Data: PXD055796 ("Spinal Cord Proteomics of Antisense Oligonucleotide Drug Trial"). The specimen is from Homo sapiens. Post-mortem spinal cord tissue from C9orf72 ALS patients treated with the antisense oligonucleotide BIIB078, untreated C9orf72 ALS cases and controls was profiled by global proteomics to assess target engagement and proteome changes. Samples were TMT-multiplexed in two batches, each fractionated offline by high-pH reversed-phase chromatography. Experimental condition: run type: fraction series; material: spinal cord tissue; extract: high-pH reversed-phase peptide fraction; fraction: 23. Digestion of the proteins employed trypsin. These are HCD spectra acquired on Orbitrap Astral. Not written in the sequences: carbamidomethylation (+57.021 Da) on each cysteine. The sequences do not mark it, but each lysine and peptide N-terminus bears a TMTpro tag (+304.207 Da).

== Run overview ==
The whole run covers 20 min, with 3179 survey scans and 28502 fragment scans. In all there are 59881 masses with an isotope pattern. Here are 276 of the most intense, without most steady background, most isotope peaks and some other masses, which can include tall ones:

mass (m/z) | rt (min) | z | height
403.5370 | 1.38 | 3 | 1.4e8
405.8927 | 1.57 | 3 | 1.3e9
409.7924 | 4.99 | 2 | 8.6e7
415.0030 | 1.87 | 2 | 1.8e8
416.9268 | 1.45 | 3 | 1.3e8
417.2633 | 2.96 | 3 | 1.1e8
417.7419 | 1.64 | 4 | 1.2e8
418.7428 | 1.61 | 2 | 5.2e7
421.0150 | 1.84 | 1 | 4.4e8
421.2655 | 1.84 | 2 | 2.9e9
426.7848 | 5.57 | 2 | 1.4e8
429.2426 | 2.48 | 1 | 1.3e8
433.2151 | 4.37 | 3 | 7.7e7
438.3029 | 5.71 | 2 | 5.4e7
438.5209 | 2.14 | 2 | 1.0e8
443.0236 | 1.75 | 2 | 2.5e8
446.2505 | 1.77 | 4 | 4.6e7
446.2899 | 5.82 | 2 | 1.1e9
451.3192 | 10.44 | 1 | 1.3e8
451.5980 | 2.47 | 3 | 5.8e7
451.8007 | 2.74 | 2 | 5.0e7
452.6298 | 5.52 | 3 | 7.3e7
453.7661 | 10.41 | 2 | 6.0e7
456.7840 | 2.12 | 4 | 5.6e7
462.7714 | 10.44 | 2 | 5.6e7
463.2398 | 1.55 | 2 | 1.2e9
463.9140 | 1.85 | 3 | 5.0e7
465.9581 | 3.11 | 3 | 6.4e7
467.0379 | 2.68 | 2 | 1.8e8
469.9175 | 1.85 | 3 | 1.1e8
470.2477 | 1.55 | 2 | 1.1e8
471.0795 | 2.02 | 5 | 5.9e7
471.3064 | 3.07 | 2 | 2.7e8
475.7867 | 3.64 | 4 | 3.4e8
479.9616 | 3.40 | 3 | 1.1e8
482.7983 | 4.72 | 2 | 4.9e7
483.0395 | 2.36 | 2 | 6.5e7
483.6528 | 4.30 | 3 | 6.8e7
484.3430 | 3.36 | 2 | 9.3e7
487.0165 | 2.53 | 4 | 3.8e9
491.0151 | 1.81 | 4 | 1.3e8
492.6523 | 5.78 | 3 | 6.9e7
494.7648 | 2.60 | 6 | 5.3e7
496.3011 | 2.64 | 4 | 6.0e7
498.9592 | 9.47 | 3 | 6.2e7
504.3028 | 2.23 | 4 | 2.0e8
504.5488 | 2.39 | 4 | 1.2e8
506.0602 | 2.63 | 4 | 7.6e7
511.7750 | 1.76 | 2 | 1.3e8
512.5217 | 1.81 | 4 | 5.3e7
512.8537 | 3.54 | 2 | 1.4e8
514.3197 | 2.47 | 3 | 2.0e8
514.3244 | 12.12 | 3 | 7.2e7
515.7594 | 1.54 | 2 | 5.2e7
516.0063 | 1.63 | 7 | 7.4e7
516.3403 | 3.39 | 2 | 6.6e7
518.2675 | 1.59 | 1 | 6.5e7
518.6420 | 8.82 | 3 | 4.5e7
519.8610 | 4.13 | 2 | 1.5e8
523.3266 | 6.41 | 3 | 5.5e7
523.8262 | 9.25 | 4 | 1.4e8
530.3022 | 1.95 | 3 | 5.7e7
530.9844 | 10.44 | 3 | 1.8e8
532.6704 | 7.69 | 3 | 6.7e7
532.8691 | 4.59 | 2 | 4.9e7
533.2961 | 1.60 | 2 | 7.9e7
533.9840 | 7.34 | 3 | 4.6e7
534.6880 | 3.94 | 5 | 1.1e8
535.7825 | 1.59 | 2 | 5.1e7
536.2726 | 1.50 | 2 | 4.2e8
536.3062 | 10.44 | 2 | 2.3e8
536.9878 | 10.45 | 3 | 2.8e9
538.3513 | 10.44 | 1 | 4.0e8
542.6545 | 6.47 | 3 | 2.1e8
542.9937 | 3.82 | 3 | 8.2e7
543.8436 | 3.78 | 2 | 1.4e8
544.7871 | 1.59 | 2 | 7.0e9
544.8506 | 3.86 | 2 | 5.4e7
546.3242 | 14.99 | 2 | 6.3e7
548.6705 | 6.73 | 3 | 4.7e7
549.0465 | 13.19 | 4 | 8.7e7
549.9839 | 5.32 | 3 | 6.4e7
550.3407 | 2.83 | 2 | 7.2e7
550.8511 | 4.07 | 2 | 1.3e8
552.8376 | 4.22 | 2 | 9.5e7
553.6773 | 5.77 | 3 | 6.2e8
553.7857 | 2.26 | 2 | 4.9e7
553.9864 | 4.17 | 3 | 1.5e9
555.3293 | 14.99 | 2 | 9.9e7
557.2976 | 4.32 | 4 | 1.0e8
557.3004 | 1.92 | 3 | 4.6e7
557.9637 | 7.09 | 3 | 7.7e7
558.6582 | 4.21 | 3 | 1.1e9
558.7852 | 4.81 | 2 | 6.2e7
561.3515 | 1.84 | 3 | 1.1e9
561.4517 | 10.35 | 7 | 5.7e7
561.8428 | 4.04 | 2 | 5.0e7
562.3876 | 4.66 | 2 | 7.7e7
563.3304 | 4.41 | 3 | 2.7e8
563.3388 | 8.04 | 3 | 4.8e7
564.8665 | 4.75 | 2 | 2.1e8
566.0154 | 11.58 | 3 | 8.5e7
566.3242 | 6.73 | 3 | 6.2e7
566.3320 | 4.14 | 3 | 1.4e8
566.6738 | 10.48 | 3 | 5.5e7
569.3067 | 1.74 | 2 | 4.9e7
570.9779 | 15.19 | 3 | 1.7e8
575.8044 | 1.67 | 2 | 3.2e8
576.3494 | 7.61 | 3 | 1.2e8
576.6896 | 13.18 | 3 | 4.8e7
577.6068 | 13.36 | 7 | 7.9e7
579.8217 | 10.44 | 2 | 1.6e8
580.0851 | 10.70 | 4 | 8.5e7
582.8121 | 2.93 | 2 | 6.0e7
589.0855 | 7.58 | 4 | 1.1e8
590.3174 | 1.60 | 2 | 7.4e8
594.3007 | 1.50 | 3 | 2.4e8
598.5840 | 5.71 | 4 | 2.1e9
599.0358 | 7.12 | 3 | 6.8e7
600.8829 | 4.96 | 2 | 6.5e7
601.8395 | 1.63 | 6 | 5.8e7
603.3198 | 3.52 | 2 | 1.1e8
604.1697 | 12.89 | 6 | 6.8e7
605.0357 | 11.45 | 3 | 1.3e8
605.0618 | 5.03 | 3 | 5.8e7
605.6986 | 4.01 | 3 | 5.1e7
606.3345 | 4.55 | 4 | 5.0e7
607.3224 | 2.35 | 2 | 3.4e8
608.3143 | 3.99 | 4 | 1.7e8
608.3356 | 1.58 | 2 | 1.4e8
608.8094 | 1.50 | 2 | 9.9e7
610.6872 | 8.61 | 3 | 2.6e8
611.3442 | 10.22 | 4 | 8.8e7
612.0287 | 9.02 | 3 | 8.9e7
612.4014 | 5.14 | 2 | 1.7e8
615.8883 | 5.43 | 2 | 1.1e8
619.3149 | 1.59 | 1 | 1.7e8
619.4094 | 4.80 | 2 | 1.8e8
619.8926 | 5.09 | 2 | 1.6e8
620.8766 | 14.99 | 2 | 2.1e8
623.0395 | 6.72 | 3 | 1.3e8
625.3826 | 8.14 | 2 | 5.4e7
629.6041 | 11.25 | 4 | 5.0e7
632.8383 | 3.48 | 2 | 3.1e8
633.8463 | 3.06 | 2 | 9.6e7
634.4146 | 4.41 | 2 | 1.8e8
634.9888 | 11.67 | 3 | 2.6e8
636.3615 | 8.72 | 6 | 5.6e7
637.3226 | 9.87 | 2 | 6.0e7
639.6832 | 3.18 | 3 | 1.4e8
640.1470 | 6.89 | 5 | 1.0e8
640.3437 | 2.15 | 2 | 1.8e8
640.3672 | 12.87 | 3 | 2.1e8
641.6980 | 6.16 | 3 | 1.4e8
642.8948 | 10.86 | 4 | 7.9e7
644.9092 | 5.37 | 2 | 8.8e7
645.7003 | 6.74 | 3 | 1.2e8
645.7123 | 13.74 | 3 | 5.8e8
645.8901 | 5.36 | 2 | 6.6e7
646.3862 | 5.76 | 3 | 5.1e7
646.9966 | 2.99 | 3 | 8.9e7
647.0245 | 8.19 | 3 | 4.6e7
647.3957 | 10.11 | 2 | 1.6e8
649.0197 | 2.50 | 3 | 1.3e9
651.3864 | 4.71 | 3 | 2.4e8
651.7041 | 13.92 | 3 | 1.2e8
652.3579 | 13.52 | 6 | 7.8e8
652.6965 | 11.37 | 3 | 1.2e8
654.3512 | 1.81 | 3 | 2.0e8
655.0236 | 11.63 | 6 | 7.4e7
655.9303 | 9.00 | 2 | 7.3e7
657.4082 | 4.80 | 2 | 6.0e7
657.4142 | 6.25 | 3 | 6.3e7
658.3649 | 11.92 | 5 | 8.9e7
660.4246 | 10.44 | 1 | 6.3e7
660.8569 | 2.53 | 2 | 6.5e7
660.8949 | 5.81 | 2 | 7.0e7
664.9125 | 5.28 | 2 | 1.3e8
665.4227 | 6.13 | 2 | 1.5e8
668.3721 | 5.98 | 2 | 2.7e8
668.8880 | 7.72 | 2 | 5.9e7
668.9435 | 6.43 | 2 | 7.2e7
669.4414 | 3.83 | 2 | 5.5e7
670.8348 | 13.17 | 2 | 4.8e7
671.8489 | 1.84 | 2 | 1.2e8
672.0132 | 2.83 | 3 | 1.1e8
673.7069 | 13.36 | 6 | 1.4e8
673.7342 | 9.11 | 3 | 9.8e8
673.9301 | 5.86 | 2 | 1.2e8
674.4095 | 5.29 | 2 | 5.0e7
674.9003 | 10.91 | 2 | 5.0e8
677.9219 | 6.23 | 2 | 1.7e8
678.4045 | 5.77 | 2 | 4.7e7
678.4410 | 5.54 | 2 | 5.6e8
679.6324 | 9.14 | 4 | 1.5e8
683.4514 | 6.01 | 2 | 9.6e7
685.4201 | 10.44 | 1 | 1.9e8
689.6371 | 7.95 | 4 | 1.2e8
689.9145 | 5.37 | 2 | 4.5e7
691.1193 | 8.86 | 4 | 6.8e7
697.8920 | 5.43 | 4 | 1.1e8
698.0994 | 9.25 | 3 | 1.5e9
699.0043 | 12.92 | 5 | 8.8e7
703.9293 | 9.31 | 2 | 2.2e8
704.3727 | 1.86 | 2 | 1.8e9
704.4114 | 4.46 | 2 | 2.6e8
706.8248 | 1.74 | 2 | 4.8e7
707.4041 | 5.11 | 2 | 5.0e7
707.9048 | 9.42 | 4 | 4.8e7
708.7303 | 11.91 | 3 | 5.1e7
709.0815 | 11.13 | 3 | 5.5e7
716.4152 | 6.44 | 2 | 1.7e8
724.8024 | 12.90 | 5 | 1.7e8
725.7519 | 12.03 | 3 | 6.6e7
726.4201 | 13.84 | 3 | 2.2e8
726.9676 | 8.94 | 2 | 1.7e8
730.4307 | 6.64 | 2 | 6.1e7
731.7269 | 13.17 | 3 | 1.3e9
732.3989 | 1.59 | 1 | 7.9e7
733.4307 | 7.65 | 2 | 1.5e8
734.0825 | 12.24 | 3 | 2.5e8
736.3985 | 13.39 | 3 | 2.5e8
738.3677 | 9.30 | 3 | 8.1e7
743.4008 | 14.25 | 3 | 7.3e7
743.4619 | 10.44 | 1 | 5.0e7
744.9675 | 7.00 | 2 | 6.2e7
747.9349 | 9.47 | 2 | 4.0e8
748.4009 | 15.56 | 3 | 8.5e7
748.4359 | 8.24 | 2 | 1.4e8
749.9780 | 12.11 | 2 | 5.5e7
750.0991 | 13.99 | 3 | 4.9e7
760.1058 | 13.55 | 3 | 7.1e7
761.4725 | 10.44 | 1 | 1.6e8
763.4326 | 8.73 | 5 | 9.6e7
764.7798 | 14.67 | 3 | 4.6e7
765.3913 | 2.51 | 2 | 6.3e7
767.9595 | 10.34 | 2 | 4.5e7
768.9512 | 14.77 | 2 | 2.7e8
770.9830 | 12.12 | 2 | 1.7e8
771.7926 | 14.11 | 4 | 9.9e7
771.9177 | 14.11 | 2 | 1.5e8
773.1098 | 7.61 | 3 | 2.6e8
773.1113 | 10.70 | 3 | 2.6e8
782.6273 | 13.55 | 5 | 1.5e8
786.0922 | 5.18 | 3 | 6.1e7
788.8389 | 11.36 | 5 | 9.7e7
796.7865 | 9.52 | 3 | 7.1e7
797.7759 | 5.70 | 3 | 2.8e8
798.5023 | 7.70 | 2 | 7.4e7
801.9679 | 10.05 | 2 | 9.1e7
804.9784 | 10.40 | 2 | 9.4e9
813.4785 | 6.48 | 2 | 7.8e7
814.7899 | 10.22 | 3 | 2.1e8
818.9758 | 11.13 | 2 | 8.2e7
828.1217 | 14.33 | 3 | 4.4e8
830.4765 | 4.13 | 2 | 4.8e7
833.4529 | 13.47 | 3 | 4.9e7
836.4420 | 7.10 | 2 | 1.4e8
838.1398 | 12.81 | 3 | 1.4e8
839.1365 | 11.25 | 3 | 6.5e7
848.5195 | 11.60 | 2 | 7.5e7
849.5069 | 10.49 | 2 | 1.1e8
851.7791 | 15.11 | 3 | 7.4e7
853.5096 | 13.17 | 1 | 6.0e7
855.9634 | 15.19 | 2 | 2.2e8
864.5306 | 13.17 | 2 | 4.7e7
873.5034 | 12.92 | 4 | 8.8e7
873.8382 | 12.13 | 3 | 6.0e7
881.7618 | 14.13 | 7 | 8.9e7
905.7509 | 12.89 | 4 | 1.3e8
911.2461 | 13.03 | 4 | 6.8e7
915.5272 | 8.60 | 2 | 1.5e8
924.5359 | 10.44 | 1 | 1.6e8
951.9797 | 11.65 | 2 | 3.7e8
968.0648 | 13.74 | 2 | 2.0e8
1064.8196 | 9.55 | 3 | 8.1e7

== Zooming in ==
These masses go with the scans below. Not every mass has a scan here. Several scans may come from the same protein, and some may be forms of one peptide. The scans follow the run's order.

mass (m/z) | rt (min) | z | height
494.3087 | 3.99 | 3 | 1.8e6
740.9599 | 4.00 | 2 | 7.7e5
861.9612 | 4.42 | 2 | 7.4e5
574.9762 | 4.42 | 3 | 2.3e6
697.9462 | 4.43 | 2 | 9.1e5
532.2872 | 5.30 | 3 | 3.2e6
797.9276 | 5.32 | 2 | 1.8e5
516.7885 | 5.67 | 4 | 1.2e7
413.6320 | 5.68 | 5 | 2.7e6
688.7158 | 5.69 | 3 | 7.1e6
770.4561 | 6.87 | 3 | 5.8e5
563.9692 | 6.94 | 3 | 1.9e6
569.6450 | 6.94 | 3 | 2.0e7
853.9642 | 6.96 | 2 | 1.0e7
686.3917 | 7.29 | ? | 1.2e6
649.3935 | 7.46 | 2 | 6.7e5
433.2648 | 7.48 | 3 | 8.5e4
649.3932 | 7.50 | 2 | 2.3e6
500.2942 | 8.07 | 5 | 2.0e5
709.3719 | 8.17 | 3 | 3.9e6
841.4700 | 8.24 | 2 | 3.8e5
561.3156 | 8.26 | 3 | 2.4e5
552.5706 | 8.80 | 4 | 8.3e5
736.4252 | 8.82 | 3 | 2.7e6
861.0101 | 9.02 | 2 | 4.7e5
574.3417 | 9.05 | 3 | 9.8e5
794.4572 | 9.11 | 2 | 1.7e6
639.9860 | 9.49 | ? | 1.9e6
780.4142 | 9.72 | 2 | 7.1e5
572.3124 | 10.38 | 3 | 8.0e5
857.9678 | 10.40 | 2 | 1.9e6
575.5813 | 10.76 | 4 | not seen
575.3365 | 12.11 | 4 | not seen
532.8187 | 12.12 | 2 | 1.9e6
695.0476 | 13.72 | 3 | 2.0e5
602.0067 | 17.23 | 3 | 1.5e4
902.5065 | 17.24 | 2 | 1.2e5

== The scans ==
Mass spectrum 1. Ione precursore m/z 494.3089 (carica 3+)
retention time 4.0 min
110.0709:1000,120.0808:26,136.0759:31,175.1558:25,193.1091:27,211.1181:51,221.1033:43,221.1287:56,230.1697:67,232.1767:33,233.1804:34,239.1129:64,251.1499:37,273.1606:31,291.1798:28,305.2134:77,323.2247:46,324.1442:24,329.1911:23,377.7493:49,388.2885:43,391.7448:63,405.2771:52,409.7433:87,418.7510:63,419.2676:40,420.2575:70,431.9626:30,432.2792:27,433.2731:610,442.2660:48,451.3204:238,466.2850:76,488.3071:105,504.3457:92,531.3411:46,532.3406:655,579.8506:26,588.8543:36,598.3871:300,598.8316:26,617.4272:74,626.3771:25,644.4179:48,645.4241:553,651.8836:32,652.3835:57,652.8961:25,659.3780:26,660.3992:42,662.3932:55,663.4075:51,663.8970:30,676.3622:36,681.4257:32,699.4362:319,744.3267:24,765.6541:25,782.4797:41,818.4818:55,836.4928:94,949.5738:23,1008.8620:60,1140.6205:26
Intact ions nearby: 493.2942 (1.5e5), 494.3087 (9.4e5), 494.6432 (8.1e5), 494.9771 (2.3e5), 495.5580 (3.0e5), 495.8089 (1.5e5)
Peak identities:
y1 +K: 451.3204
y2 +F: 598.3871
y3 +T: 699.4362
y4 +H: 836.4928
y4++: 418.7510
y5 +L: 949.5738
b1 +Q: 433.2731
b2 +V: 532.3406
b3 +L: 645.4241
b4 +H: 782.4797
b4++: 391.7448
b5++ +T: 442.2660
y2-NH3++: 291.1798
y3-H2O: 681.4257
y4-H2O: 818.4818
y4-H2O++: 409.7433
y5-H2O++: 466.2850
a1: 405.2771
a2: 504.3457
a3: 617.4272
prec-H2O+++: 488.3071
int(HT-CO): 211.1181
int(HT-H2O): 221.1033
int(HT): 239.1129
int(LH): 251.1499
H immonium: 110.0709
F immonium: 120.0808
intact tag: 305.2134
Peptide matches:
#1 QVLHTFK	almost certain
Protein: Fibronectin type III and SPRY domain-containing protein 1 (FSD1, Q9BTV5)

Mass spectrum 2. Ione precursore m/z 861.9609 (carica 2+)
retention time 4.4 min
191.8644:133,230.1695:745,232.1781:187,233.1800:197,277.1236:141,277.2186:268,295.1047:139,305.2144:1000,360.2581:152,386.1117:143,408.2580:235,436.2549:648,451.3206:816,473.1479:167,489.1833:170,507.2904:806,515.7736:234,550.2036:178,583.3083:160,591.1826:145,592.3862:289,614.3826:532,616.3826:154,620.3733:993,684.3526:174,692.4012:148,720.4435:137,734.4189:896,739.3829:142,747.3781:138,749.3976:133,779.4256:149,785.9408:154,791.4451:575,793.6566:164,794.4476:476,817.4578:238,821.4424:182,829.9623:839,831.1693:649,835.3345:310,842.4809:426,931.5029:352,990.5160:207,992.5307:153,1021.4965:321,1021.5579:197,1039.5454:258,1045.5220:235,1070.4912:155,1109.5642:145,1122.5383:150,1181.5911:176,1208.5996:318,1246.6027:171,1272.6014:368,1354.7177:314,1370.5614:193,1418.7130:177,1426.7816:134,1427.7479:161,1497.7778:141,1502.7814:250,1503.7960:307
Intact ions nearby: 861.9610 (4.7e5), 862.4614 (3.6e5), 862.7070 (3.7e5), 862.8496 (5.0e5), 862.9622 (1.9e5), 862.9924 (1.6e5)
Peak identities:
y1 +K: 451.3206
y2 +Y: 614.3826
b1 +M: 436.2549
b2 +A: 507.2904
b3 +L: 620.3733
b4 +N: 734.4189
b8: 1272.6014
y6-CH4SO: 1039.5454
b5-CH4SO: 817.4578
b6-CH4SO: 931.5029
b8-CH4SO: 1208.5996
a1: 408.2580
a3: 592.3862
prec-CH4SO++: 829.9623
intact tag: 305.2144
Peptide matches:
#1 MALNM(+15.99)NNYK	almost certain
Protein: Isoform 2 of Nebulette (NEBL, O76041-2)

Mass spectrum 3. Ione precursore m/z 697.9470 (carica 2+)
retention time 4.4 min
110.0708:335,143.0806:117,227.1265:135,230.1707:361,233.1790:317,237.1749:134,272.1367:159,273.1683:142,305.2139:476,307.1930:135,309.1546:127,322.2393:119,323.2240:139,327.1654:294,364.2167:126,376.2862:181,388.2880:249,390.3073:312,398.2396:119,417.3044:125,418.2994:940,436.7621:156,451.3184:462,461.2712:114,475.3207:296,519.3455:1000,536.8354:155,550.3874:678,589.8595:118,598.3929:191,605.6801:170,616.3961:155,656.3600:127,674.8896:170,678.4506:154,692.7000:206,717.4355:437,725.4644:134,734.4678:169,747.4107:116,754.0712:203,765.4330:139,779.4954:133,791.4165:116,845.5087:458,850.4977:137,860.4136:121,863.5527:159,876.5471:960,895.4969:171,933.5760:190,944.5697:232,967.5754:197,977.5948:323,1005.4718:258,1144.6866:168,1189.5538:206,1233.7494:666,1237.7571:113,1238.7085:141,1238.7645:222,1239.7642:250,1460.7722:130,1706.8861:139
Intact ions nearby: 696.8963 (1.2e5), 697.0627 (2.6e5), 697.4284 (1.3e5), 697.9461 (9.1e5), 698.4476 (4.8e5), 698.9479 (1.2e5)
Peak identities:
y1 +K: 451.3184
y2 +V: 550.3874
y3 +Q: 678.4506
y4 +T: 779.4954
y5 +P: 876.5471
y6 +T: 977.5948
b1 +L: 418.2994
b2 +T: 519.3455
b3 +P: 616.3961
b4 +T: 717.4355
b5 +Q: 845.5087
b6 +V: 944.5697
b3-H2O: 598.3929
a1: 390.3073
int(PTQ-H2O): 309.1546
int(PTQ): 327.1654
intact tag: 305.2139
Peptide matches:
#1 LTPTQVK	almost certain
Protein: Phosphatidylethanolamine-binding protein 1 (PEBP1, P30086) (or a close relative)

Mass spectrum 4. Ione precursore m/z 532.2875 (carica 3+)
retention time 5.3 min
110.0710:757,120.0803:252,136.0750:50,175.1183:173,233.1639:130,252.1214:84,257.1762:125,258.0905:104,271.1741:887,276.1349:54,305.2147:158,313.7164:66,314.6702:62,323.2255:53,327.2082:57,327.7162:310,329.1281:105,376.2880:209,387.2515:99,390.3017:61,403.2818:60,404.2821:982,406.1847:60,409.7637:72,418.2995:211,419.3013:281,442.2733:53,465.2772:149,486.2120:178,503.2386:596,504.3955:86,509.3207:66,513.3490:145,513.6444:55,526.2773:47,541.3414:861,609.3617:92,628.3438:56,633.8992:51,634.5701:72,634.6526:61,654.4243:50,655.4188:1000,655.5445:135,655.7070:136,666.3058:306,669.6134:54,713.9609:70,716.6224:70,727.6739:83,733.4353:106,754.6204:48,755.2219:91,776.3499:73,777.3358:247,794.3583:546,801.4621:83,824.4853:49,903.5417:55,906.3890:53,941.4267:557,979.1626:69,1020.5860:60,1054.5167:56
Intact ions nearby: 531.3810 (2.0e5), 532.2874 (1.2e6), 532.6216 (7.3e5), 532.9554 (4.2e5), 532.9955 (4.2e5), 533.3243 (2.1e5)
Peak identities:
y1 +R: 175.1183
y3 +CA: 406.1847
y4 +P: 503.2386
y4++: 252.1214
y5 +Y: 666.3058
y6 +Q: 794.3583
y7 +F: 941.4267
y8 +L: 1054.5167
b1 +V: 404.2821
b2 +H: 541.3414
b2++: 271.1741
b3 +L: 654.4243
b3++: 327.7162
b5++ +FQ: 465.2772
y4-NH3: 486.2120
y6-NH3: 777.3358
a1: 376.2880
a2: 513.3490
prec-H2O+++: 526.2773
int(PC): 258.0905
int(FQ): 276.1349
int(PCA): 329.1281
H immonium: 110.0710
F immonium: 120.0803
Y immonium: 136.0750
intact tag: 305.2147
Peptide matches:
#1 VHLFQYPCAR	almost certain
Protein: Echinoderm microtubule-associated protein-like 3 (EML3, Q32P44)

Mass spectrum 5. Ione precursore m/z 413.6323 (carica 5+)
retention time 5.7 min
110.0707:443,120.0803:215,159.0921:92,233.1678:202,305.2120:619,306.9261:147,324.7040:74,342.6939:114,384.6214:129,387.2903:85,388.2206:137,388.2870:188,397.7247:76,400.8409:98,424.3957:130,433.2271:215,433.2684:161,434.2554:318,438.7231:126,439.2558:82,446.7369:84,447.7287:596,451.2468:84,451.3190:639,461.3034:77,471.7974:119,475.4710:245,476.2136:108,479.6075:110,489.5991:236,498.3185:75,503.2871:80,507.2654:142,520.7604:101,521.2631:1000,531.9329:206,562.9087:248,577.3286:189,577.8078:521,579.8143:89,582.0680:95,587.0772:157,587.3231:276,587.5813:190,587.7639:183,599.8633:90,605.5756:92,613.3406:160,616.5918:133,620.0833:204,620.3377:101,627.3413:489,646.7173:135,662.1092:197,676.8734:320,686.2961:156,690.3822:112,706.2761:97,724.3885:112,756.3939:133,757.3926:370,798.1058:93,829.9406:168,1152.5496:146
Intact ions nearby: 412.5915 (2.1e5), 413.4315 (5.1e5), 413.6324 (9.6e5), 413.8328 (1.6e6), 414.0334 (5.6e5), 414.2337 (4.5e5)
Peak identities:
y1 +K: 451.3190
b1 +E: 434.2554
b2 +W: 620.3377
b3 +H: 757.3926
b4++ +H: 447.7287
b5++ +F: 521.2631
b6++ +L: 577.8078
b7++ +V: 627.3413
b8++ +V: 676.8734
b9+++ +N: 489.5991
y4-NH3++: 397.7247
y7-NH3++: 577.3286
b4-H2O++: 438.7231
H immonium: 110.0707
F immonium: 120.0803
W immonium: 159.0921
intact tag: 305.2120
Peptide matches:
#1 EWHHFLVVNM(+15.99)K	almost certain
Protein: Phosphatidylethanolamine-binding protein 1 (PEBP1, P30086)

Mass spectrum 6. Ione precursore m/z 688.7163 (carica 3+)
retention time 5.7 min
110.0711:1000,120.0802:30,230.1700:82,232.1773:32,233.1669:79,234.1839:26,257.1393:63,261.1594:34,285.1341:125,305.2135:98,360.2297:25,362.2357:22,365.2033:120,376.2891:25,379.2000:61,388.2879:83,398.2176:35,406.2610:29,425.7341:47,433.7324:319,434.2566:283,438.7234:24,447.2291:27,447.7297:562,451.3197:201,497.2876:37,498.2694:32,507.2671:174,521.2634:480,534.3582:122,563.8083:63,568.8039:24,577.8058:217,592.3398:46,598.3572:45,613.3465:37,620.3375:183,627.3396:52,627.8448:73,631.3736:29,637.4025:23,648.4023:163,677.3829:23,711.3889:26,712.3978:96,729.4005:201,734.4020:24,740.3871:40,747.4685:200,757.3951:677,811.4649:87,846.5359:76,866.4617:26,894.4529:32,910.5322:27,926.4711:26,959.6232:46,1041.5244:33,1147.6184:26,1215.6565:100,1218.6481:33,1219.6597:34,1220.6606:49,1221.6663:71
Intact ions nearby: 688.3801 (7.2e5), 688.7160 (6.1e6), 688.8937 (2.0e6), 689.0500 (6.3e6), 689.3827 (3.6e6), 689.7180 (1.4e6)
Same neutral mass as scan 5, in a different charge state and at about the same time. The peaks in common include that scan's b1, b2, b3, b4++, b5++, b6++, b7++ and y1.
Peak identities:
y1 +K: 451.3197
y2 +M(+15.99): 598.3572
y3 +N: 712.3978
y4 +V: 811.4649
y5 +V: 910.5322
b1 +E: 434.2566
b2 +W: 620.3375
b3 +H: 757.3951
b3++: 379.2000
b4 +H: 894.4529
b4++: 447.7297
b5 +F: 1041.5244
b5++: 521.2634
b6++ +L: 577.8058
b7++ +V: 627.3396
y2-CH4SO: 534.3582
y3-CH4SO: 648.4023
y4-CH4SO: 747.4685
y5-CH4SO: 846.5359
y6-CH4SO: 959.6232
b4-H2O++: 438.7234
b6-H2O++: 568.8039
a1: 406.2610
a2: 592.3398
a3: 729.4005
a4: 866.4617
int(HF-CO): 257.1393
int(FL): 261.1594
int(HF): 285.1341
int(FLV): 360.2297
int(HFL): 398.2176
int(HFLV): 497.2876
H immonium: 110.0711
F immonium: 120.0802
intact tag: 305.2135
b7++ 13C: 627.8448
Peptide matches:
#1 EWHHFLVVNM(+15.99)K	almost certain
Protein: Phosphatidylethanolamine-binding protein 1 (PEBP1, P30086)

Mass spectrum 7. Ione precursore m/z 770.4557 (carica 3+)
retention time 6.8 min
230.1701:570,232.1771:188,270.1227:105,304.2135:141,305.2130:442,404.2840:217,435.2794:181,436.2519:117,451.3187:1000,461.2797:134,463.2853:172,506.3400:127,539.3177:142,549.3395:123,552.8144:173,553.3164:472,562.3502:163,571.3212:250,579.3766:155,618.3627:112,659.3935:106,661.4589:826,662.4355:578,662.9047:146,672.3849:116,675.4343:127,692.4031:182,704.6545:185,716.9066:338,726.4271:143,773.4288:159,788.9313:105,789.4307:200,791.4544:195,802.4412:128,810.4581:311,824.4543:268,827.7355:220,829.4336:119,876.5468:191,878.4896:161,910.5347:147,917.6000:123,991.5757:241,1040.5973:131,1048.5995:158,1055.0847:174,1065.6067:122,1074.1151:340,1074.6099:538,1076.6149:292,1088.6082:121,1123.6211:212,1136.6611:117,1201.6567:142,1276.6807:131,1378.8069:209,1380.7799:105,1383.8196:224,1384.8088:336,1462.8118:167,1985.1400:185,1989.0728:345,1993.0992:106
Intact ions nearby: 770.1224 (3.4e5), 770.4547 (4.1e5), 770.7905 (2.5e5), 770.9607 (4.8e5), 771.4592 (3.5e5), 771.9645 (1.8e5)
Peak identities: -
Peptide matches: no reliable match

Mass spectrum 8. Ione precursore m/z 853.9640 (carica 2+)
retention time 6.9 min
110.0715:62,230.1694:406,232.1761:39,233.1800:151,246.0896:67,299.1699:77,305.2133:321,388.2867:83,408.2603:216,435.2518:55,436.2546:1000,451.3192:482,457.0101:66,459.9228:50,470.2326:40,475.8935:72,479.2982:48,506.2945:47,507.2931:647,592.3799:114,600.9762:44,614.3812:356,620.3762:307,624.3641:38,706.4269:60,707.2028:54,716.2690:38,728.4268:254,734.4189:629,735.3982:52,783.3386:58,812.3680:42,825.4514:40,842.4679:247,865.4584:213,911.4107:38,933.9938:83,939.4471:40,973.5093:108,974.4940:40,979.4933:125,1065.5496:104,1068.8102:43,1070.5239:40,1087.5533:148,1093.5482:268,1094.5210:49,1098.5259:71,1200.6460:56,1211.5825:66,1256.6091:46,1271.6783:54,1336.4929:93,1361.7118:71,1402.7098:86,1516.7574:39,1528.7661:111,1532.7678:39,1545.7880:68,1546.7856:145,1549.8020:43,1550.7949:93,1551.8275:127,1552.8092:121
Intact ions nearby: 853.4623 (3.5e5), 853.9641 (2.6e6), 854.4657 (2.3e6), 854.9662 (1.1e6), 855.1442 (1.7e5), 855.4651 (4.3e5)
Against scan 2, the neutral mass is about 15.99 Da lighter. The peaks in common include that scan's b1, b2, b3, b4, y1 and y2. Moved by the same mass: that scan's b8 to 1256.6091.
Peak identities:
y1 +K: 451.3192
y2 +Y: 614.3812
y3 +N: 728.4268
y4 +N: 842.4679
y5 +M: 973.5093
y6 +N: 1087.5533
y7 +L: 1200.6460
y8 +A: 1271.6783
b1 +M: 436.2546
b2 +A: 507.2931
b3 +L: 620.3762
b4 +N: 734.4189
b5 +M: 865.4584
b6 +N: 979.4933
b7 +N: 1093.5482
b8 +Y: 1256.6091
y6-NH3: 1070.5239
a1: 408.2603
a2: 479.2982
a3: 592.3799
a4: 706.4269
a7: 1065.5496
int(NM): 246.0896
int(ALN): 299.1699
intact tag: 305.2133
Peptide matches:
#1 MALNMNNYK	almost certain
Protein: Isoform 2 of Nebulette (NEBL, O76041-2)

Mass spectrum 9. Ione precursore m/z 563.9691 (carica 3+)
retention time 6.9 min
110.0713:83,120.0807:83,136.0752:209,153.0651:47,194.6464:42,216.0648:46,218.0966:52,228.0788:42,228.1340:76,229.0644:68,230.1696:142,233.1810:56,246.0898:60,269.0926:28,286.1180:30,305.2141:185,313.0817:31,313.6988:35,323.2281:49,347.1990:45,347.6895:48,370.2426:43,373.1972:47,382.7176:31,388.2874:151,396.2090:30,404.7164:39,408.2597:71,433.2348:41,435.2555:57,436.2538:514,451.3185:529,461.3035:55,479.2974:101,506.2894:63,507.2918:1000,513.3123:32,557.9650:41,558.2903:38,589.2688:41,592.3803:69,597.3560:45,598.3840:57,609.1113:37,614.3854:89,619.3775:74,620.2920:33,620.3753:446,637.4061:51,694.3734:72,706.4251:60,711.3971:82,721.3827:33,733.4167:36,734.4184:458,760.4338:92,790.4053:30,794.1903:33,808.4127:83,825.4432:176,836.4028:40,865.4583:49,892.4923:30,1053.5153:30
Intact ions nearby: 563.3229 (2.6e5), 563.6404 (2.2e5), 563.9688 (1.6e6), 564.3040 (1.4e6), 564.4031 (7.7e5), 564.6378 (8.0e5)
Against scan 8, this peptide measures about 17.03 Da lighter. Recurring here: scan 8's b1, b2, b3, b4, b5, y1 and y2. Moved by the same mass: scan 8's y3 to 711.3971, y4 to 825.4432.
Peak identities:
y1 +K: 451.3185
y2 +Y: 614.3854
y3 +N(-17.03): 711.3971
y4 +N: 825.4432
b1 +M: 436.2538
b2 +A: 507.2918
b3 +L: 620.3753
b4 +N: 734.4184
b5 +M: 865.4583
y2-NH3: 597.3560
y3-NH3: 694.3734
y3-NH3++: 347.6895
y4-NH3: 808.4127
a1: 408.2597
a2: 479.2974
a3: 592.3803
a4: 706.4251
prec-H2O+++: 557.9650
prec-NH3+++: 558.2903
int(NM-CO): 218.0966
int(LN): 228.1340
int(NM): 246.0898
Y immonium: 136.0752
intact tag: 305.2141
Peptide matches:
#1 MALNMNN(-17.03)YK	more likely than not
Protein: Isoform 2 of Nebulette (NEBL, O76041-2), if the peptide is right

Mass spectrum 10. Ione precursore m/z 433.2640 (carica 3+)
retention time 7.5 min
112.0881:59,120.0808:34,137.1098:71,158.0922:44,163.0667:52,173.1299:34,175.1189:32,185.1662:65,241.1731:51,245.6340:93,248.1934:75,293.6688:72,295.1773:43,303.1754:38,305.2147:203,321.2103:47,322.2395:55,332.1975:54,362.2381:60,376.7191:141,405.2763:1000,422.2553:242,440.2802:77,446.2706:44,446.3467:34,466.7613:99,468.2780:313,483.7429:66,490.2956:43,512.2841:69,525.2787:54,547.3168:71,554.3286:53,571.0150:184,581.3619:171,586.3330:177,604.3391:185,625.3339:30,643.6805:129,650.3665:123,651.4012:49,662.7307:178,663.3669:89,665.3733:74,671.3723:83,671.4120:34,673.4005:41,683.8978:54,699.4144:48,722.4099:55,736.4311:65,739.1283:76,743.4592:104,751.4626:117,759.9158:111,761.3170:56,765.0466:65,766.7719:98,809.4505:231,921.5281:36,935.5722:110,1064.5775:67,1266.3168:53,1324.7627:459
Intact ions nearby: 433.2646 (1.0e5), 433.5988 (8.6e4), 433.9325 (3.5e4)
Peak identities:
y1 +R: 175.1189
y4 +SLA: 446.2706
y5 +T: 547.3168
y6 +G: 604.3391
b1 +Y: 468.2780
b2 +L: 581.3619
b4 +LG: 751.4626
y1-NH3: 158.0922
y6-H2O: 586.3330
y6-H2O++: 293.6688
y7-H2O: 699.4144
b6-H2O: 921.5281
a1: 440.2802
R-NH3 immonium: 112.0881
intact tag: 305.2147
Peptide matches:
#1 YLLGTSLAR	almost certain
Protein: Argininosuccinate synthase (ASS1, P00966)

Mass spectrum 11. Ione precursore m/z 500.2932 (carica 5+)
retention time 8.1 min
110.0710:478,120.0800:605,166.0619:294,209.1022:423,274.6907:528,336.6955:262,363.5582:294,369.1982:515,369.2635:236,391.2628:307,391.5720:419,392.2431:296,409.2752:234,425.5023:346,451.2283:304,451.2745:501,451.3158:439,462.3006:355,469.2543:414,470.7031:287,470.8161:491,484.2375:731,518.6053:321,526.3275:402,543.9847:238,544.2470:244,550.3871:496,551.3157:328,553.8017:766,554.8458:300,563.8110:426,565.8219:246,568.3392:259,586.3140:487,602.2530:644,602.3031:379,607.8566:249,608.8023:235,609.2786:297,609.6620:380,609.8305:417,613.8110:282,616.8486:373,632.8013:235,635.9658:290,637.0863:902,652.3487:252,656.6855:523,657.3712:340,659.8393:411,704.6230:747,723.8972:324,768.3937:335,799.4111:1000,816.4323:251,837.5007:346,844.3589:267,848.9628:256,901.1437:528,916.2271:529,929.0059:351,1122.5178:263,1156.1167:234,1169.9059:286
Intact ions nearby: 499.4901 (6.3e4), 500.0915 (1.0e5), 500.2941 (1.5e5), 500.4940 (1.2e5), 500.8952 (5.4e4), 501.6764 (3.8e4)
Peak identities:
y1 +K: 451.3158
y2 +V: 550.3871
y5++ +HVD: 451.2745
y7++ +EA: 551.3157
y8++ +I: 607.8566
y10++ +TM: 723.8972
b1++ +K: 369.2635
b2++ +W: 462.3006
b3++ +Q: 526.3275
b4-NH3++: 568.3392
H immonium: 110.0710
Peptide matches:
#1 KWQTMIEAHVDVK	almost certain
Protein: Small ribosomal subunit protein eS1 (RPS3A, P61247)

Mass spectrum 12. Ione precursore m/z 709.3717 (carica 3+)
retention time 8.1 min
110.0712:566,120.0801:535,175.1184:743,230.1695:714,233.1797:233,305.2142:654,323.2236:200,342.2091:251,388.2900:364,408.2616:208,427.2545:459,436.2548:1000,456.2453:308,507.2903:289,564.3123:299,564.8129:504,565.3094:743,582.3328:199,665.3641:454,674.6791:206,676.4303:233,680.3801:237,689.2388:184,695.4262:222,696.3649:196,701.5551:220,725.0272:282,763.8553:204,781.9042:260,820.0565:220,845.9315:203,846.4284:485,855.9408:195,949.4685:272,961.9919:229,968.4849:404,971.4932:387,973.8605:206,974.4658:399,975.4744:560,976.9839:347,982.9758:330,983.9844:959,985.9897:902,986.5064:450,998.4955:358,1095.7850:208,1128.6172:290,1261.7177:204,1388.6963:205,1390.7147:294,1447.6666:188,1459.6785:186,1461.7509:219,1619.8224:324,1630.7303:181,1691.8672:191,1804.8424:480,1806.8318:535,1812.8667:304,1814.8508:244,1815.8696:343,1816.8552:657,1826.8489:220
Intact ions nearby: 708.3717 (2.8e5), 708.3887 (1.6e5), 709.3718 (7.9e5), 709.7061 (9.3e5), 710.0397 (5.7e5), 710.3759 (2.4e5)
Peak identities:
y1 +R: 175.1184
y6: 1128.6172
y6++: 564.8129
y8 +FD: 1390.7147
y9 +A: 1461.7509
y10++ +T: 781.9042
y11 +G: 1619.8224
y12++ +A: 845.9315
b1 +M: 436.2548
b2 +A: 507.2903
b3 +G: 564.3123
b4 +T: 665.3641
b7 +AFD: 998.4955
a1: 408.2616
F immonium: 120.0801
intact tag: 305.2142
Peptide matches:
#1 MAGTAFDFENMKR	almost certain
Protein: Rab GDP dissociation inhibitor alpha (GDI1, P31150)

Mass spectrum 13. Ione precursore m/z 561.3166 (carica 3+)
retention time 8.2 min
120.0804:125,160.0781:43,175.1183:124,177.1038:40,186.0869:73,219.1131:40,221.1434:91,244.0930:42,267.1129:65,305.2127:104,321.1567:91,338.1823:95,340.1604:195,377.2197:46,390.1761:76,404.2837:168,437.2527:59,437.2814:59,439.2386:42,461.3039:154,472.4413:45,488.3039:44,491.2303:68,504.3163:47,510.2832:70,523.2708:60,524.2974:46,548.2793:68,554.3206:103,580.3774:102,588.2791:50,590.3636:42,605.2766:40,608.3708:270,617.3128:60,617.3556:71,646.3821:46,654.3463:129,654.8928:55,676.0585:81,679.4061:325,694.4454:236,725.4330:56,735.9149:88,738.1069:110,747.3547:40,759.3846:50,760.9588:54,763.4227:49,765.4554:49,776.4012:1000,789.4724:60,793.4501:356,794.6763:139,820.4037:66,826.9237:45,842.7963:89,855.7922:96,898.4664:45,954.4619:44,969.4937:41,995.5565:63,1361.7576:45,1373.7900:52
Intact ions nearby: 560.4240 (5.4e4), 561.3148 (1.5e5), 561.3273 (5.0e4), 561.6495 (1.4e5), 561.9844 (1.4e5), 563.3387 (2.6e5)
Peak identities:
y1 +R: 175.1183
y2 +Y: 338.1823
y3 +V: 437.2527
y6 +PNQ: 776.4012
b1 +V: 404.2837
b2 +G: 461.3039
b3 +F: 608.3708
b4 +A: 679.4061
b5 +N: 793.4501
y2-NH3: 321.1567
y4-NH3: 548.2793
y6-NH3: 759.3846
b3-H2O: 590.3636
a3: 580.3774
a5: 765.4554
int(AN): 186.0869
int(FA): 219.1131
int(PNQ): 340.1604
int(GFAN): 390.1761
F immonium: 120.0804
intact tag: 305.2127
Peptide matches:
#1 VGFANLPNQVYR	almost certain
Protein: Septin-7 (SEPTIN7, Q16181)

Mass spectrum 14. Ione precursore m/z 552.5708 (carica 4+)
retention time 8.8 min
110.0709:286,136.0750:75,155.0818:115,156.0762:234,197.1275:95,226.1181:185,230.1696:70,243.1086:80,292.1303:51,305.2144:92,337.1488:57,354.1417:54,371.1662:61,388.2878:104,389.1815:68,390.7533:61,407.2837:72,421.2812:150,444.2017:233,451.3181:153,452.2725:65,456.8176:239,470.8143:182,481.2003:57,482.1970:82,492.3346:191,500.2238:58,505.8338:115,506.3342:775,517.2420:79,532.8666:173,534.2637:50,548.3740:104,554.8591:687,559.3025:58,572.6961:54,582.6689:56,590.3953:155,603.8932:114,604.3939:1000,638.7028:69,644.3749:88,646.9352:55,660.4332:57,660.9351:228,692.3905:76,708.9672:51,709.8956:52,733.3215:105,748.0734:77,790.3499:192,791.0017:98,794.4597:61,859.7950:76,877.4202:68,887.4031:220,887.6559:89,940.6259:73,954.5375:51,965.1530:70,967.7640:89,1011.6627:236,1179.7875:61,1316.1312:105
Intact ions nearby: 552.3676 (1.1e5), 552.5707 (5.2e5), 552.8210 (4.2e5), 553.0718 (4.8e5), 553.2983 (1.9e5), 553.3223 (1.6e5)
Peak identities:
y1 +H: 156.0762
y2 +S: 243.1086
y3 +Q: 371.1662
y6 +AYQ: 733.3215
y7 +G: 790.3499
y8 +P: 887.4031
y8++: 444.2017
b5++: 421.2812
b6 +V: 940.6259
b6++: 470.8143
b7 +A: 1011.6627
b7++: 506.3342
b8++ +P: 554.8591
b9++ +V: 604.3939
b10++ +L: 660.9351
y3-NH3: 354.1417
y4-NH3: 482.1970
int(PG): 155.0818
int(PV): 197.1275
int(PGA): 226.1181
int(YQ): 292.1303
int(PGAY): 389.1815
int(PGAYQ): 517.2420
H immonium: 110.0709
Y immonium: 136.0750
intact tag: 305.2144
Peptide matches:
#1 RPGIIVAPVLPGAYQQSH	almost certain
Protein: Isoform 2 of Nebulette (NEBL, O76041-2)

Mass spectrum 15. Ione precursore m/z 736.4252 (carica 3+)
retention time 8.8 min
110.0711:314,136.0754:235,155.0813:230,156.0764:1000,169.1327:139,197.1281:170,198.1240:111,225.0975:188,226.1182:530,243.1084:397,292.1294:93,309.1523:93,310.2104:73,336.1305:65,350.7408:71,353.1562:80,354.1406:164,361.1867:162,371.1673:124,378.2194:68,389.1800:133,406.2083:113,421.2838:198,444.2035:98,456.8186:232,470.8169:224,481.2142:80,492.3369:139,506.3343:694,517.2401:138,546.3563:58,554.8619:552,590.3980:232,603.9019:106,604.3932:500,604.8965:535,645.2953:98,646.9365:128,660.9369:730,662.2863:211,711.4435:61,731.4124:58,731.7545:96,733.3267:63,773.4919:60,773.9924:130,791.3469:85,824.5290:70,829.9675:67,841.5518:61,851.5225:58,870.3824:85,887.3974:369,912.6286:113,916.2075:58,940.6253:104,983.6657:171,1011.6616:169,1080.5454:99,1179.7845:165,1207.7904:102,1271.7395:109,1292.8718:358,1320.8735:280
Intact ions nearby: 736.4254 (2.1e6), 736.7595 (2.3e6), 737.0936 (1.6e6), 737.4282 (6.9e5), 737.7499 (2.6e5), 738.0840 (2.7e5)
The same neutral mass as scan 14, in a different charge state and at about the same time. The peaks in common include that scan's b9++, b10++, y1, y2, y3, y6, y8 and y8++.
Peak identities:
y1 +H: 156.0764
y2 +S: 243.1084
y3 +Q: 371.1673
y5 +YQ: 662.2863
y6 +A: 733.3267
y8 +PG: 887.3974
y8++: 444.2035
b5: 841.5518
b5++: 421.2838
b6 +V: 940.6253
b6++: 470.8169
b7 +A: 1011.6616
b7++: 506.3343
b8++ +P: 554.8619
b9 +V: 1207.7904
b9++: 604.3932
b10 +L: 1320.8735
b10++: 660.9369
b13++ +PGA: 773.4919
y2-H2O: 225.0975
y3-H2O: 353.1562
y3-NH3: 354.1406
y4-H2O: 481.2142
y8-NH3: 870.3824
b4-NH3: 711.4435
b5-NH3: 824.5290
a6: 912.6286
a7: 983.6657
a9: 1179.7845
a10: 1292.8718
int(PG): 155.0813
int(PV-CO): 169.1327
int(PV): 197.1281
int(PGA): 226.1182
int(YQ): 292.1294
int(PVL): 310.2104
int(PGAY): 389.1800
int(PGAYQ): 517.2401
int(PGAYQQ): 645.2953
H immonium: 110.0711
Y immonium: 136.0754
b9++ 13C: 604.8965
Peptide matches:
#1 RPGIIVAPVLPGAYQQSH	almost certain
Protein: Isoform 2 of Nebulette (NEBL, O76041-2)

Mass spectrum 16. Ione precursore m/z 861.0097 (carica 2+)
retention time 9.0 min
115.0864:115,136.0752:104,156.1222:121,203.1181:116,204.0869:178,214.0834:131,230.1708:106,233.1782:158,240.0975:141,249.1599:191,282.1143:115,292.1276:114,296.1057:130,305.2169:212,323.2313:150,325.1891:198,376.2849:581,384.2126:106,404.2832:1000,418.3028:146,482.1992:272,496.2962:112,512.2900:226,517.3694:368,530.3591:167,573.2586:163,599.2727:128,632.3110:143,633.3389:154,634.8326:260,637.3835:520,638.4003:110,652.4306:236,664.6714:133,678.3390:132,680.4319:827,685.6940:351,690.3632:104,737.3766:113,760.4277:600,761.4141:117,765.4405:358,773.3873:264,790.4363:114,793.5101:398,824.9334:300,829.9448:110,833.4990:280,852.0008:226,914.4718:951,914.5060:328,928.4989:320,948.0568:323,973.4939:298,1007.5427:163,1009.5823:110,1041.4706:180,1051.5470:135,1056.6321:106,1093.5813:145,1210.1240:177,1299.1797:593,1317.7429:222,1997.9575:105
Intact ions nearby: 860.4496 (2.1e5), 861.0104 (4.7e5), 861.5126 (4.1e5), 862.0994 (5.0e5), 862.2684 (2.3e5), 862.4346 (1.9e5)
Peak identities:
y3 +GEK: 637.3835
y4 +Q: 765.4405
y5 +Y: 928.4989
y8 +LYL: 1317.7429
b1 +V: 404.2832
b2 +L: 517.3694
b3 +Y: 680.4319
b4 +L: 793.5101
y6-H2O++: 512.2900
a1: 376.2849
a3: 652.4306
prec-H2O++: 852.0008
Y immonium: 136.0752
intact tag: 305.2169
Peptide matches:
#1 VLYLYQGEK	almost certain
Protein: Constitutive coactivator of peroxisome proliferator-activated receptor gamma (FAM120B, Q96EK7)

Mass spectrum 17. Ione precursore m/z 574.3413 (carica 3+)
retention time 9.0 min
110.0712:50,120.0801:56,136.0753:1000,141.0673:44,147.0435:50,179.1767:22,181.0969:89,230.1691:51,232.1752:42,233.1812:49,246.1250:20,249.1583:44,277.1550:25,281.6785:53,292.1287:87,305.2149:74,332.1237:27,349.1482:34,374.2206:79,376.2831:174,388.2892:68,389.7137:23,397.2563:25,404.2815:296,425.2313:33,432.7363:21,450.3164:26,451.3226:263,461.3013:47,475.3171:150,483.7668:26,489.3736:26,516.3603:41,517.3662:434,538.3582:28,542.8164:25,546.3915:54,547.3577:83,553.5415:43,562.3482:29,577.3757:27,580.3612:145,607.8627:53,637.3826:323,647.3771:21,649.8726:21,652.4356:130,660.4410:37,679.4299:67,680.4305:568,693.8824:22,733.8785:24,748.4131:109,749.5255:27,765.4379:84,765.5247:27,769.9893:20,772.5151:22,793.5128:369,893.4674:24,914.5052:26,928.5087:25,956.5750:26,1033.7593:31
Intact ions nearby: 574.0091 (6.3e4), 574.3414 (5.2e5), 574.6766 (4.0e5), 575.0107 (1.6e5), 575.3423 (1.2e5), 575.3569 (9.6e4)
Same neutral mass as scan 16, in a different charge state and at about the same time. Shared peaks include that scan's b1, b2, b3, b4, y3, y4 and y5.
Peak identities:
y1 +K: 451.3226
y2 +E: 580.3612
y3 +G: 637.3826
y4 +Q: 765.4379
y5 +Y: 928.5087
b1 +V: 404.2815
b2 +L: 517.3662
b3 +Y: 680.4305
b4 +L: 793.5128
b5 +Y: 956.5750
y2-H2O: 562.3482
y2-H2O++: 281.6785
y4-NH3: 748.4131
y4-H2O++: 374.2206
a1: 376.2831
a2: 489.3736
a3: 652.4356
int(LY-CO): 249.1583
int(LY): 277.1550
int(YQ): 292.1287
int(YQG): 349.1482
Y immonium: 136.0753
intact tag: 305.2149
Peptide matches:
#1 VLYLYQGEK	almost certain
Protein: Constitutive coactivator of peroxisome proliferator-activated receptor gamma (FAM120B, Q96EK7)

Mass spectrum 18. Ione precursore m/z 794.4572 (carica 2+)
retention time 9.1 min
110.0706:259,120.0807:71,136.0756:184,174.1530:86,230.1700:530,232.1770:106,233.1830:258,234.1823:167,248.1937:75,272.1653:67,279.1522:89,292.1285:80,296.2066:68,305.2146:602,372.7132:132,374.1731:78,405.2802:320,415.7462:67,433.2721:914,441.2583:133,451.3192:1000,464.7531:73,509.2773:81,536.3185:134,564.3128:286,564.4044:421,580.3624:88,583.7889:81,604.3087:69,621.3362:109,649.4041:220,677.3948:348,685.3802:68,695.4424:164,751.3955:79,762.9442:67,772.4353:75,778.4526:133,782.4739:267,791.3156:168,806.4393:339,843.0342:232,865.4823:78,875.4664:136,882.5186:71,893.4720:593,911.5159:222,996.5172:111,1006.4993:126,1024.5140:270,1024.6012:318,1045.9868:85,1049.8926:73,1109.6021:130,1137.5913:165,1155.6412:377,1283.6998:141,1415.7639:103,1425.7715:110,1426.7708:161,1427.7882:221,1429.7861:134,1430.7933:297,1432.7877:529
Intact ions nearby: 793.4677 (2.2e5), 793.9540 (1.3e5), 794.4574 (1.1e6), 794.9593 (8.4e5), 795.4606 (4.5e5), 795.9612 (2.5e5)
Peak identities:
y1 +K: 451.3192
y2 +L: 564.4044
y3 +M: 695.4424
y4 +S: 782.4739
b4: 806.4393
b5 +S: 893.4720
b6 +M: 1024.5140
b7 +L: 1137.5913
b5-H2O: 875.4664
b6-H2O: 1006.4993
a6: 996.5172
a7: 1109.6021
intact tag: 305.2146
Peptide matches:
#1 IDLCSMLK	highly likely
Protein: A-kinase anchor protein 7 isoform gamma (AKAP7, Q9P0M2)

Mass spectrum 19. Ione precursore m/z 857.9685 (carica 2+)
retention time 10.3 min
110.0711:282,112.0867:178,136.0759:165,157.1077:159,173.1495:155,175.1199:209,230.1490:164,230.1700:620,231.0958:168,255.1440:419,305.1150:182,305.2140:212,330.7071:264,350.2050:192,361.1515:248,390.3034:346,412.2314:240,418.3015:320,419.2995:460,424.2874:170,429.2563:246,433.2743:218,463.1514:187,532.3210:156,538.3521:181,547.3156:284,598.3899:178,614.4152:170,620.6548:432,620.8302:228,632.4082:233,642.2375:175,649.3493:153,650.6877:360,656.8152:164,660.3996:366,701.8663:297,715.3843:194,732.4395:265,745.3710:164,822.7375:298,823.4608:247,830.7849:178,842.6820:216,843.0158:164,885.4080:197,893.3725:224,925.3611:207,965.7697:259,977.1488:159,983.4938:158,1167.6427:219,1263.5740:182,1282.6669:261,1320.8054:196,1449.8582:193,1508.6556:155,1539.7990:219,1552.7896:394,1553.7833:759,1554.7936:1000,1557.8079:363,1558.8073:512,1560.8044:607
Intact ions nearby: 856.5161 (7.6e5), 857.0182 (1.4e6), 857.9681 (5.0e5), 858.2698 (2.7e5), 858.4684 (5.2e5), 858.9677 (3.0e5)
Peak identities:
y1 +R: 175.1199
y4 +FLP: 532.3210
y6 +SL: 732.4395
y10: 1282.6669
b1 +Q: 433.2743
b2 +N: 547.3156
b3 +I: 660.3996
b4 +Y: 823.4608
b5 +C: 983.4938
y1-H2O: 157.1077
y2-NH3: 255.1440
a3: 632.4082
R-NH3 immonium: 112.0867
Y immonium: 136.0759
intact tag: 305.2140
Peptide matches:
#1 QNIYCSLFLPR	almost certain
Protein: Coiled-coil domain-containing protein 127 (CCDC127, Q96BQ5)

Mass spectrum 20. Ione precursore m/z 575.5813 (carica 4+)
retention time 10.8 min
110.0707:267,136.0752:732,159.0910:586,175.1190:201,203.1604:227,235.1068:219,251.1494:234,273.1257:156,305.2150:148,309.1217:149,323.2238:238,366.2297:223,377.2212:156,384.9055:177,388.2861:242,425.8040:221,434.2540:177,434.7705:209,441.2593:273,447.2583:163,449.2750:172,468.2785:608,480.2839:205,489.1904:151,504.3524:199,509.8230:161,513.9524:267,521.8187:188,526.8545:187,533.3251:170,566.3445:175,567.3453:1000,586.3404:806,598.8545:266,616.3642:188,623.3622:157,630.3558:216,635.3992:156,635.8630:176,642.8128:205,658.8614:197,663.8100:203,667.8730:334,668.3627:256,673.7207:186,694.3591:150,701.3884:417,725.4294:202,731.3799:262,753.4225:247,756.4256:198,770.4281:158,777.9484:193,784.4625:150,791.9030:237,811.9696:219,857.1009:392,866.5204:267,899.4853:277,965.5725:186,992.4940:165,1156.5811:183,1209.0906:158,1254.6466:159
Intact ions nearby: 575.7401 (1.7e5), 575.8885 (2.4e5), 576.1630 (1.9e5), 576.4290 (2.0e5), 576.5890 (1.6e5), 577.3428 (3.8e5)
Peak identities:
y6++: 521.8187
y7++ +E: 586.3404
y8++ +Y: 667.8730
b1 +Y: 468.2785
b2 +V: 567.3453
b3 +W: 753.4225
b5 +LV: 965.5725
y5-NH3++: 449.2750
y8-H2O++: 658.8614
a3: 725.4294
Y immonium: 136.0752
W immonium: 159.0910
intact tag: 305.2150
Peptide matches:
#1 YVWLVYEQD(-18.01)RPLK	more likely than not
#2 YVWLVYE(-18.01)QDRPLK	less likely
The doubt is over which residue is modified.
Protein: Phosphatidylethanolamine-binding protein 1 (PEBP1, P30086)

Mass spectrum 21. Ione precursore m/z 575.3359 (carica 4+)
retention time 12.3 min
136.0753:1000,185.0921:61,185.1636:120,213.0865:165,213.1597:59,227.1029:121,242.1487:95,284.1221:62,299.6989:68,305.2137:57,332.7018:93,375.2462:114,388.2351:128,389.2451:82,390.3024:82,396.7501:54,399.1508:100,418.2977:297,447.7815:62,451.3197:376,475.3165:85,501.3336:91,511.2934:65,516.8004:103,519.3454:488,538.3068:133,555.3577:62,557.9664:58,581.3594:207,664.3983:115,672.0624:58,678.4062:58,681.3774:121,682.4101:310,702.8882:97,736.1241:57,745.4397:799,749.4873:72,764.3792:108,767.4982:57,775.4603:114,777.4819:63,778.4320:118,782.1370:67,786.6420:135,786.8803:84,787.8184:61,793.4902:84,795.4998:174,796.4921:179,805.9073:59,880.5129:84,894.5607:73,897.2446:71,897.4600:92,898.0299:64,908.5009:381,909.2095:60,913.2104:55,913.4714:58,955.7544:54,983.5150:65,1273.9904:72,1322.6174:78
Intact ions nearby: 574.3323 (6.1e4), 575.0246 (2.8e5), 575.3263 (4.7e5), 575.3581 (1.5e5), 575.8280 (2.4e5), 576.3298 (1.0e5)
Peak identities:
y1 +K: 451.3197
y4++ +PSR(+0.98): 396.7501
y7++ +PDA: 538.3068
y10++ +LTD: 702.8882
b1 +L: 418.2977
b2 +Y: 581.3594
b3 +T: 682.4101
b4 +L: 795.4998
b5 +V: 894.5607
y3-NH3: 678.4062
y4-NH3: 775.4603
y4-NH3++: 388.2351
b3-H2O: 664.3983
b4-H2O: 777.4819
a1: 390.3024
a4: 767.4982
int(PDA): 284.1221
int(DPDA): 399.1508
Y immonium: 136.0753
intact tag: 305.2137
Peptide matches:
#1 LYTLVLTDPDAPSR(+0.98)K	more likely than not
Protein: Phosphatidylethanolamine-binding protein 1 (PEBP1, P30086), if the peptide is right

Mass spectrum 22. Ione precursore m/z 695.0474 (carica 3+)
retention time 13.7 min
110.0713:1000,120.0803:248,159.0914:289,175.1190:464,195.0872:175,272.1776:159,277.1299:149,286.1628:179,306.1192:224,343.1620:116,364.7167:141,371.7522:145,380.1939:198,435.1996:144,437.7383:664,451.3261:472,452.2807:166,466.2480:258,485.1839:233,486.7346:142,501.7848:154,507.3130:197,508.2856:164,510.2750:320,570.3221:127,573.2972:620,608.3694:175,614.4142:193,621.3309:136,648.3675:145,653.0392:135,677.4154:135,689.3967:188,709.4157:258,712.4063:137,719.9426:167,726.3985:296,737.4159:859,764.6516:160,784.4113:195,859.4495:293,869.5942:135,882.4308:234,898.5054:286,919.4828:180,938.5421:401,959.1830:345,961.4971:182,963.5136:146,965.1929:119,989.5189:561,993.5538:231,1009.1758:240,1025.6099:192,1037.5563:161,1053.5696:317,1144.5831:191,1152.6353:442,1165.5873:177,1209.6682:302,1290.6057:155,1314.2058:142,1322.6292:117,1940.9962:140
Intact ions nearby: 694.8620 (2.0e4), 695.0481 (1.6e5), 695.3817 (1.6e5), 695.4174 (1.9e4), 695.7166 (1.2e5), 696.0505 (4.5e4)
Peak identities:
y1 +R: 175.1190
y4 +SFV: 508.2856
y8: 938.5421
y9 +D: 1053.5696
y10 +V: 1152.6353
y11 +G: 1209.6682
b1 +F: 452.2807
b3 +GV: 608.3694
b4 +E: 737.4159
b5++ +H: 437.7383
b6++ +G: 466.2480
b8++ +VD: 573.2972
a4: 709.4157
H immonium: 110.0713
F immonium: 120.0803
Peptide matches:
#1 FGVEHGVDIVFASFVR	almost certain
Protein: Pyruvate kinase PKLR (PKLR, P30613)

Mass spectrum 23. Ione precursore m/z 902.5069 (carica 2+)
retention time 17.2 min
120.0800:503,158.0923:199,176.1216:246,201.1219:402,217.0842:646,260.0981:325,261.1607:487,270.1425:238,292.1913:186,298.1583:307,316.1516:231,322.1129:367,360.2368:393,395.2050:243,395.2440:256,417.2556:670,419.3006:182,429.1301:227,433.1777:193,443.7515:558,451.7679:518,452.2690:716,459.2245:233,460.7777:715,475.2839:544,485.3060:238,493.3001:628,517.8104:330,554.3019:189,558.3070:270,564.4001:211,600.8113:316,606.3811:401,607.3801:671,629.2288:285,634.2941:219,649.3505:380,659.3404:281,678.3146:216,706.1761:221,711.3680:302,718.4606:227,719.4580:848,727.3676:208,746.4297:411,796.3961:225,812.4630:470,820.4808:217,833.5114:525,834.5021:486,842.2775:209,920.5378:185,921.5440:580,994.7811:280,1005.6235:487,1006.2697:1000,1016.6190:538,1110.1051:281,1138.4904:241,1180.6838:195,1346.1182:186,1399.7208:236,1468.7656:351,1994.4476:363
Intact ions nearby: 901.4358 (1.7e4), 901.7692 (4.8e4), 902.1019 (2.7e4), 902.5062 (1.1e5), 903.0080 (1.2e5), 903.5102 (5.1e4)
Peak identities:
b2 +ST: 493.3001
b3 +L: 606.3811
b4 +I: 719.4580
b5 +N: 833.5114
b6 +S: 920.5378
b8 +LF: 1180.6838
b2-H2O: 475.2839
F immonium: 120.0800
Peptide matches:
#1 STLINSLFLTDLY	almost certain
Protein: Septin-7 (SEPTIN7, Q16181) (or a close relative)

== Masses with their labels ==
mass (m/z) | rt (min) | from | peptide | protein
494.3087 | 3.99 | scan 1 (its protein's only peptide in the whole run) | QVLHTFK | FSD1 (rests on one peptide)
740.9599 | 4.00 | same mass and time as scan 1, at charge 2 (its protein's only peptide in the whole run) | QVLHTFK | FSD1 (rests on one peptide)
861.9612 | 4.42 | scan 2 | MALNM(+15.99)NNYK | NEBL
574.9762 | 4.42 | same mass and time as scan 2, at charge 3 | MALNM(+15.99)NNYK | NEBL
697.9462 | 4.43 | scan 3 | LTPTQVK | PEBP1 (or a close relative)
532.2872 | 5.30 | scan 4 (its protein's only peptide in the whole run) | VHLFQYPCAR | EML3 (rests on one peptide)
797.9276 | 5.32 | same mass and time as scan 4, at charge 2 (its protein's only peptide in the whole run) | VHLFQYPCAR | EML3 (rests on one peptide)
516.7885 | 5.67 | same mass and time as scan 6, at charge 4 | EWHHFLVVNM(+15.99)K | PEBP1
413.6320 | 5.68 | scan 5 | EWHHFLVVNM(+15.99)K | PEBP1
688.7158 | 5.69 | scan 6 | EWHHFLVVNM(+15.99)K | PEBP1
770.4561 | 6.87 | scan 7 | unlabelled | -
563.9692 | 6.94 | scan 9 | MALNMNN(-17.03)YK (uncertain) | NEBL, if the peptide is right
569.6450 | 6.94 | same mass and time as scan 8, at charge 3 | MALNMNNYK | NEBL
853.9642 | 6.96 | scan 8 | MALNMNNYK | NEBL
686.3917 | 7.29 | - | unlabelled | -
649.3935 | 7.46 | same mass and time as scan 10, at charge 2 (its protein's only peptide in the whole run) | YLLGTSLAR | ASS1 (rests on one peptide)
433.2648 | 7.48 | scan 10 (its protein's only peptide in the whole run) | YLLGTSLAR | ASS1 (rests on one peptide)
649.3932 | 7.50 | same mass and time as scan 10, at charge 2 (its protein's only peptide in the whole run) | YLLGTSLAR | ASS1 (rests on one peptide)
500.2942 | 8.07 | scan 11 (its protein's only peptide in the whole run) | KWQTMIEAHVDVK | RPS3A (rests on one peptide)
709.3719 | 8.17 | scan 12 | MAGTAFDFENMKR | GDI1
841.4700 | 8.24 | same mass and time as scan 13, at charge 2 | VGFANLPNQVYR | SEPTIN7
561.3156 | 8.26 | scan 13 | VGFANLPNQVYR | SEPTIN7
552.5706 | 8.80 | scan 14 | RPGIIVAPVLPGAYQQSH | NEBL
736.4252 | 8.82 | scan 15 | RPGIIVAPVLPGAYQQSH | NEBL
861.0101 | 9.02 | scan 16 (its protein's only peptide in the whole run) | VLYLYQGEK | FAM120B (rests on one peptide)
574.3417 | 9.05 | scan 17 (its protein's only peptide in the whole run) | VLYLYQGEK | FAM120B (rests on one peptide)
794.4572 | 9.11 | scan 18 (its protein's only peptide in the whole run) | IDLCSMLK | AKAP7 (rests on one peptide)
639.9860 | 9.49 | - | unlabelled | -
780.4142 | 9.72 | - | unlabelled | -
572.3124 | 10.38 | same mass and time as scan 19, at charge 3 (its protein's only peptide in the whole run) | QNIYCSLFLPR | CCDC127 (rests on one peptide)
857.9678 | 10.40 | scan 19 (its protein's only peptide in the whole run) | QNIYCSLFLPR | CCDC127 (rests on one peptide)
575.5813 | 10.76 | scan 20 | YVWLVYEQD(-18.01)RPLK (site uncertain) | PEBP1
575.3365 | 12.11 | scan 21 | LYTLVLTDPDAPSR(+0.98)K (uncertain) | PEBP1, if the peptide is right
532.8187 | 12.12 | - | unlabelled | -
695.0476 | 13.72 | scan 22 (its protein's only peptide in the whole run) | FGVEHGVDIVFASFVR | PKLR (rests on one peptide)
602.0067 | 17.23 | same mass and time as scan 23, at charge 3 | STLINSLFLTDLY | SEPTIN7 (or a close relative)
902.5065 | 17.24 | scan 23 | STLINSLFLTDLY | SEPTIN7 (or a close relative)

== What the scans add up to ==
- Scans 2, 8, 14 and 15: 2 peptides of Isoform 2 of Nebulette (NEBL, O76041-2). These scans cover residues 37-45 and 171-188 of its 270 residues. Scan 9 may belong here too.
- Scans 3, 5, 6 and 20: 3 peptides of Phosphatidylethanolamine-binding protein 1 (PEBP1, P30086). These scans cover residues 41-47, 83-93 and 120-132 of its 187 residues. 1 of the peptides could also come from a close relative. Scan 21 may belong here too.
- Scans 13 and 23: 2 peptides of Septin-7 (SEPTIN7, Q16181). These scans cover residues 31-42 and 64-76 of its 437 residues. 1 of the peptides could also come from a close relative.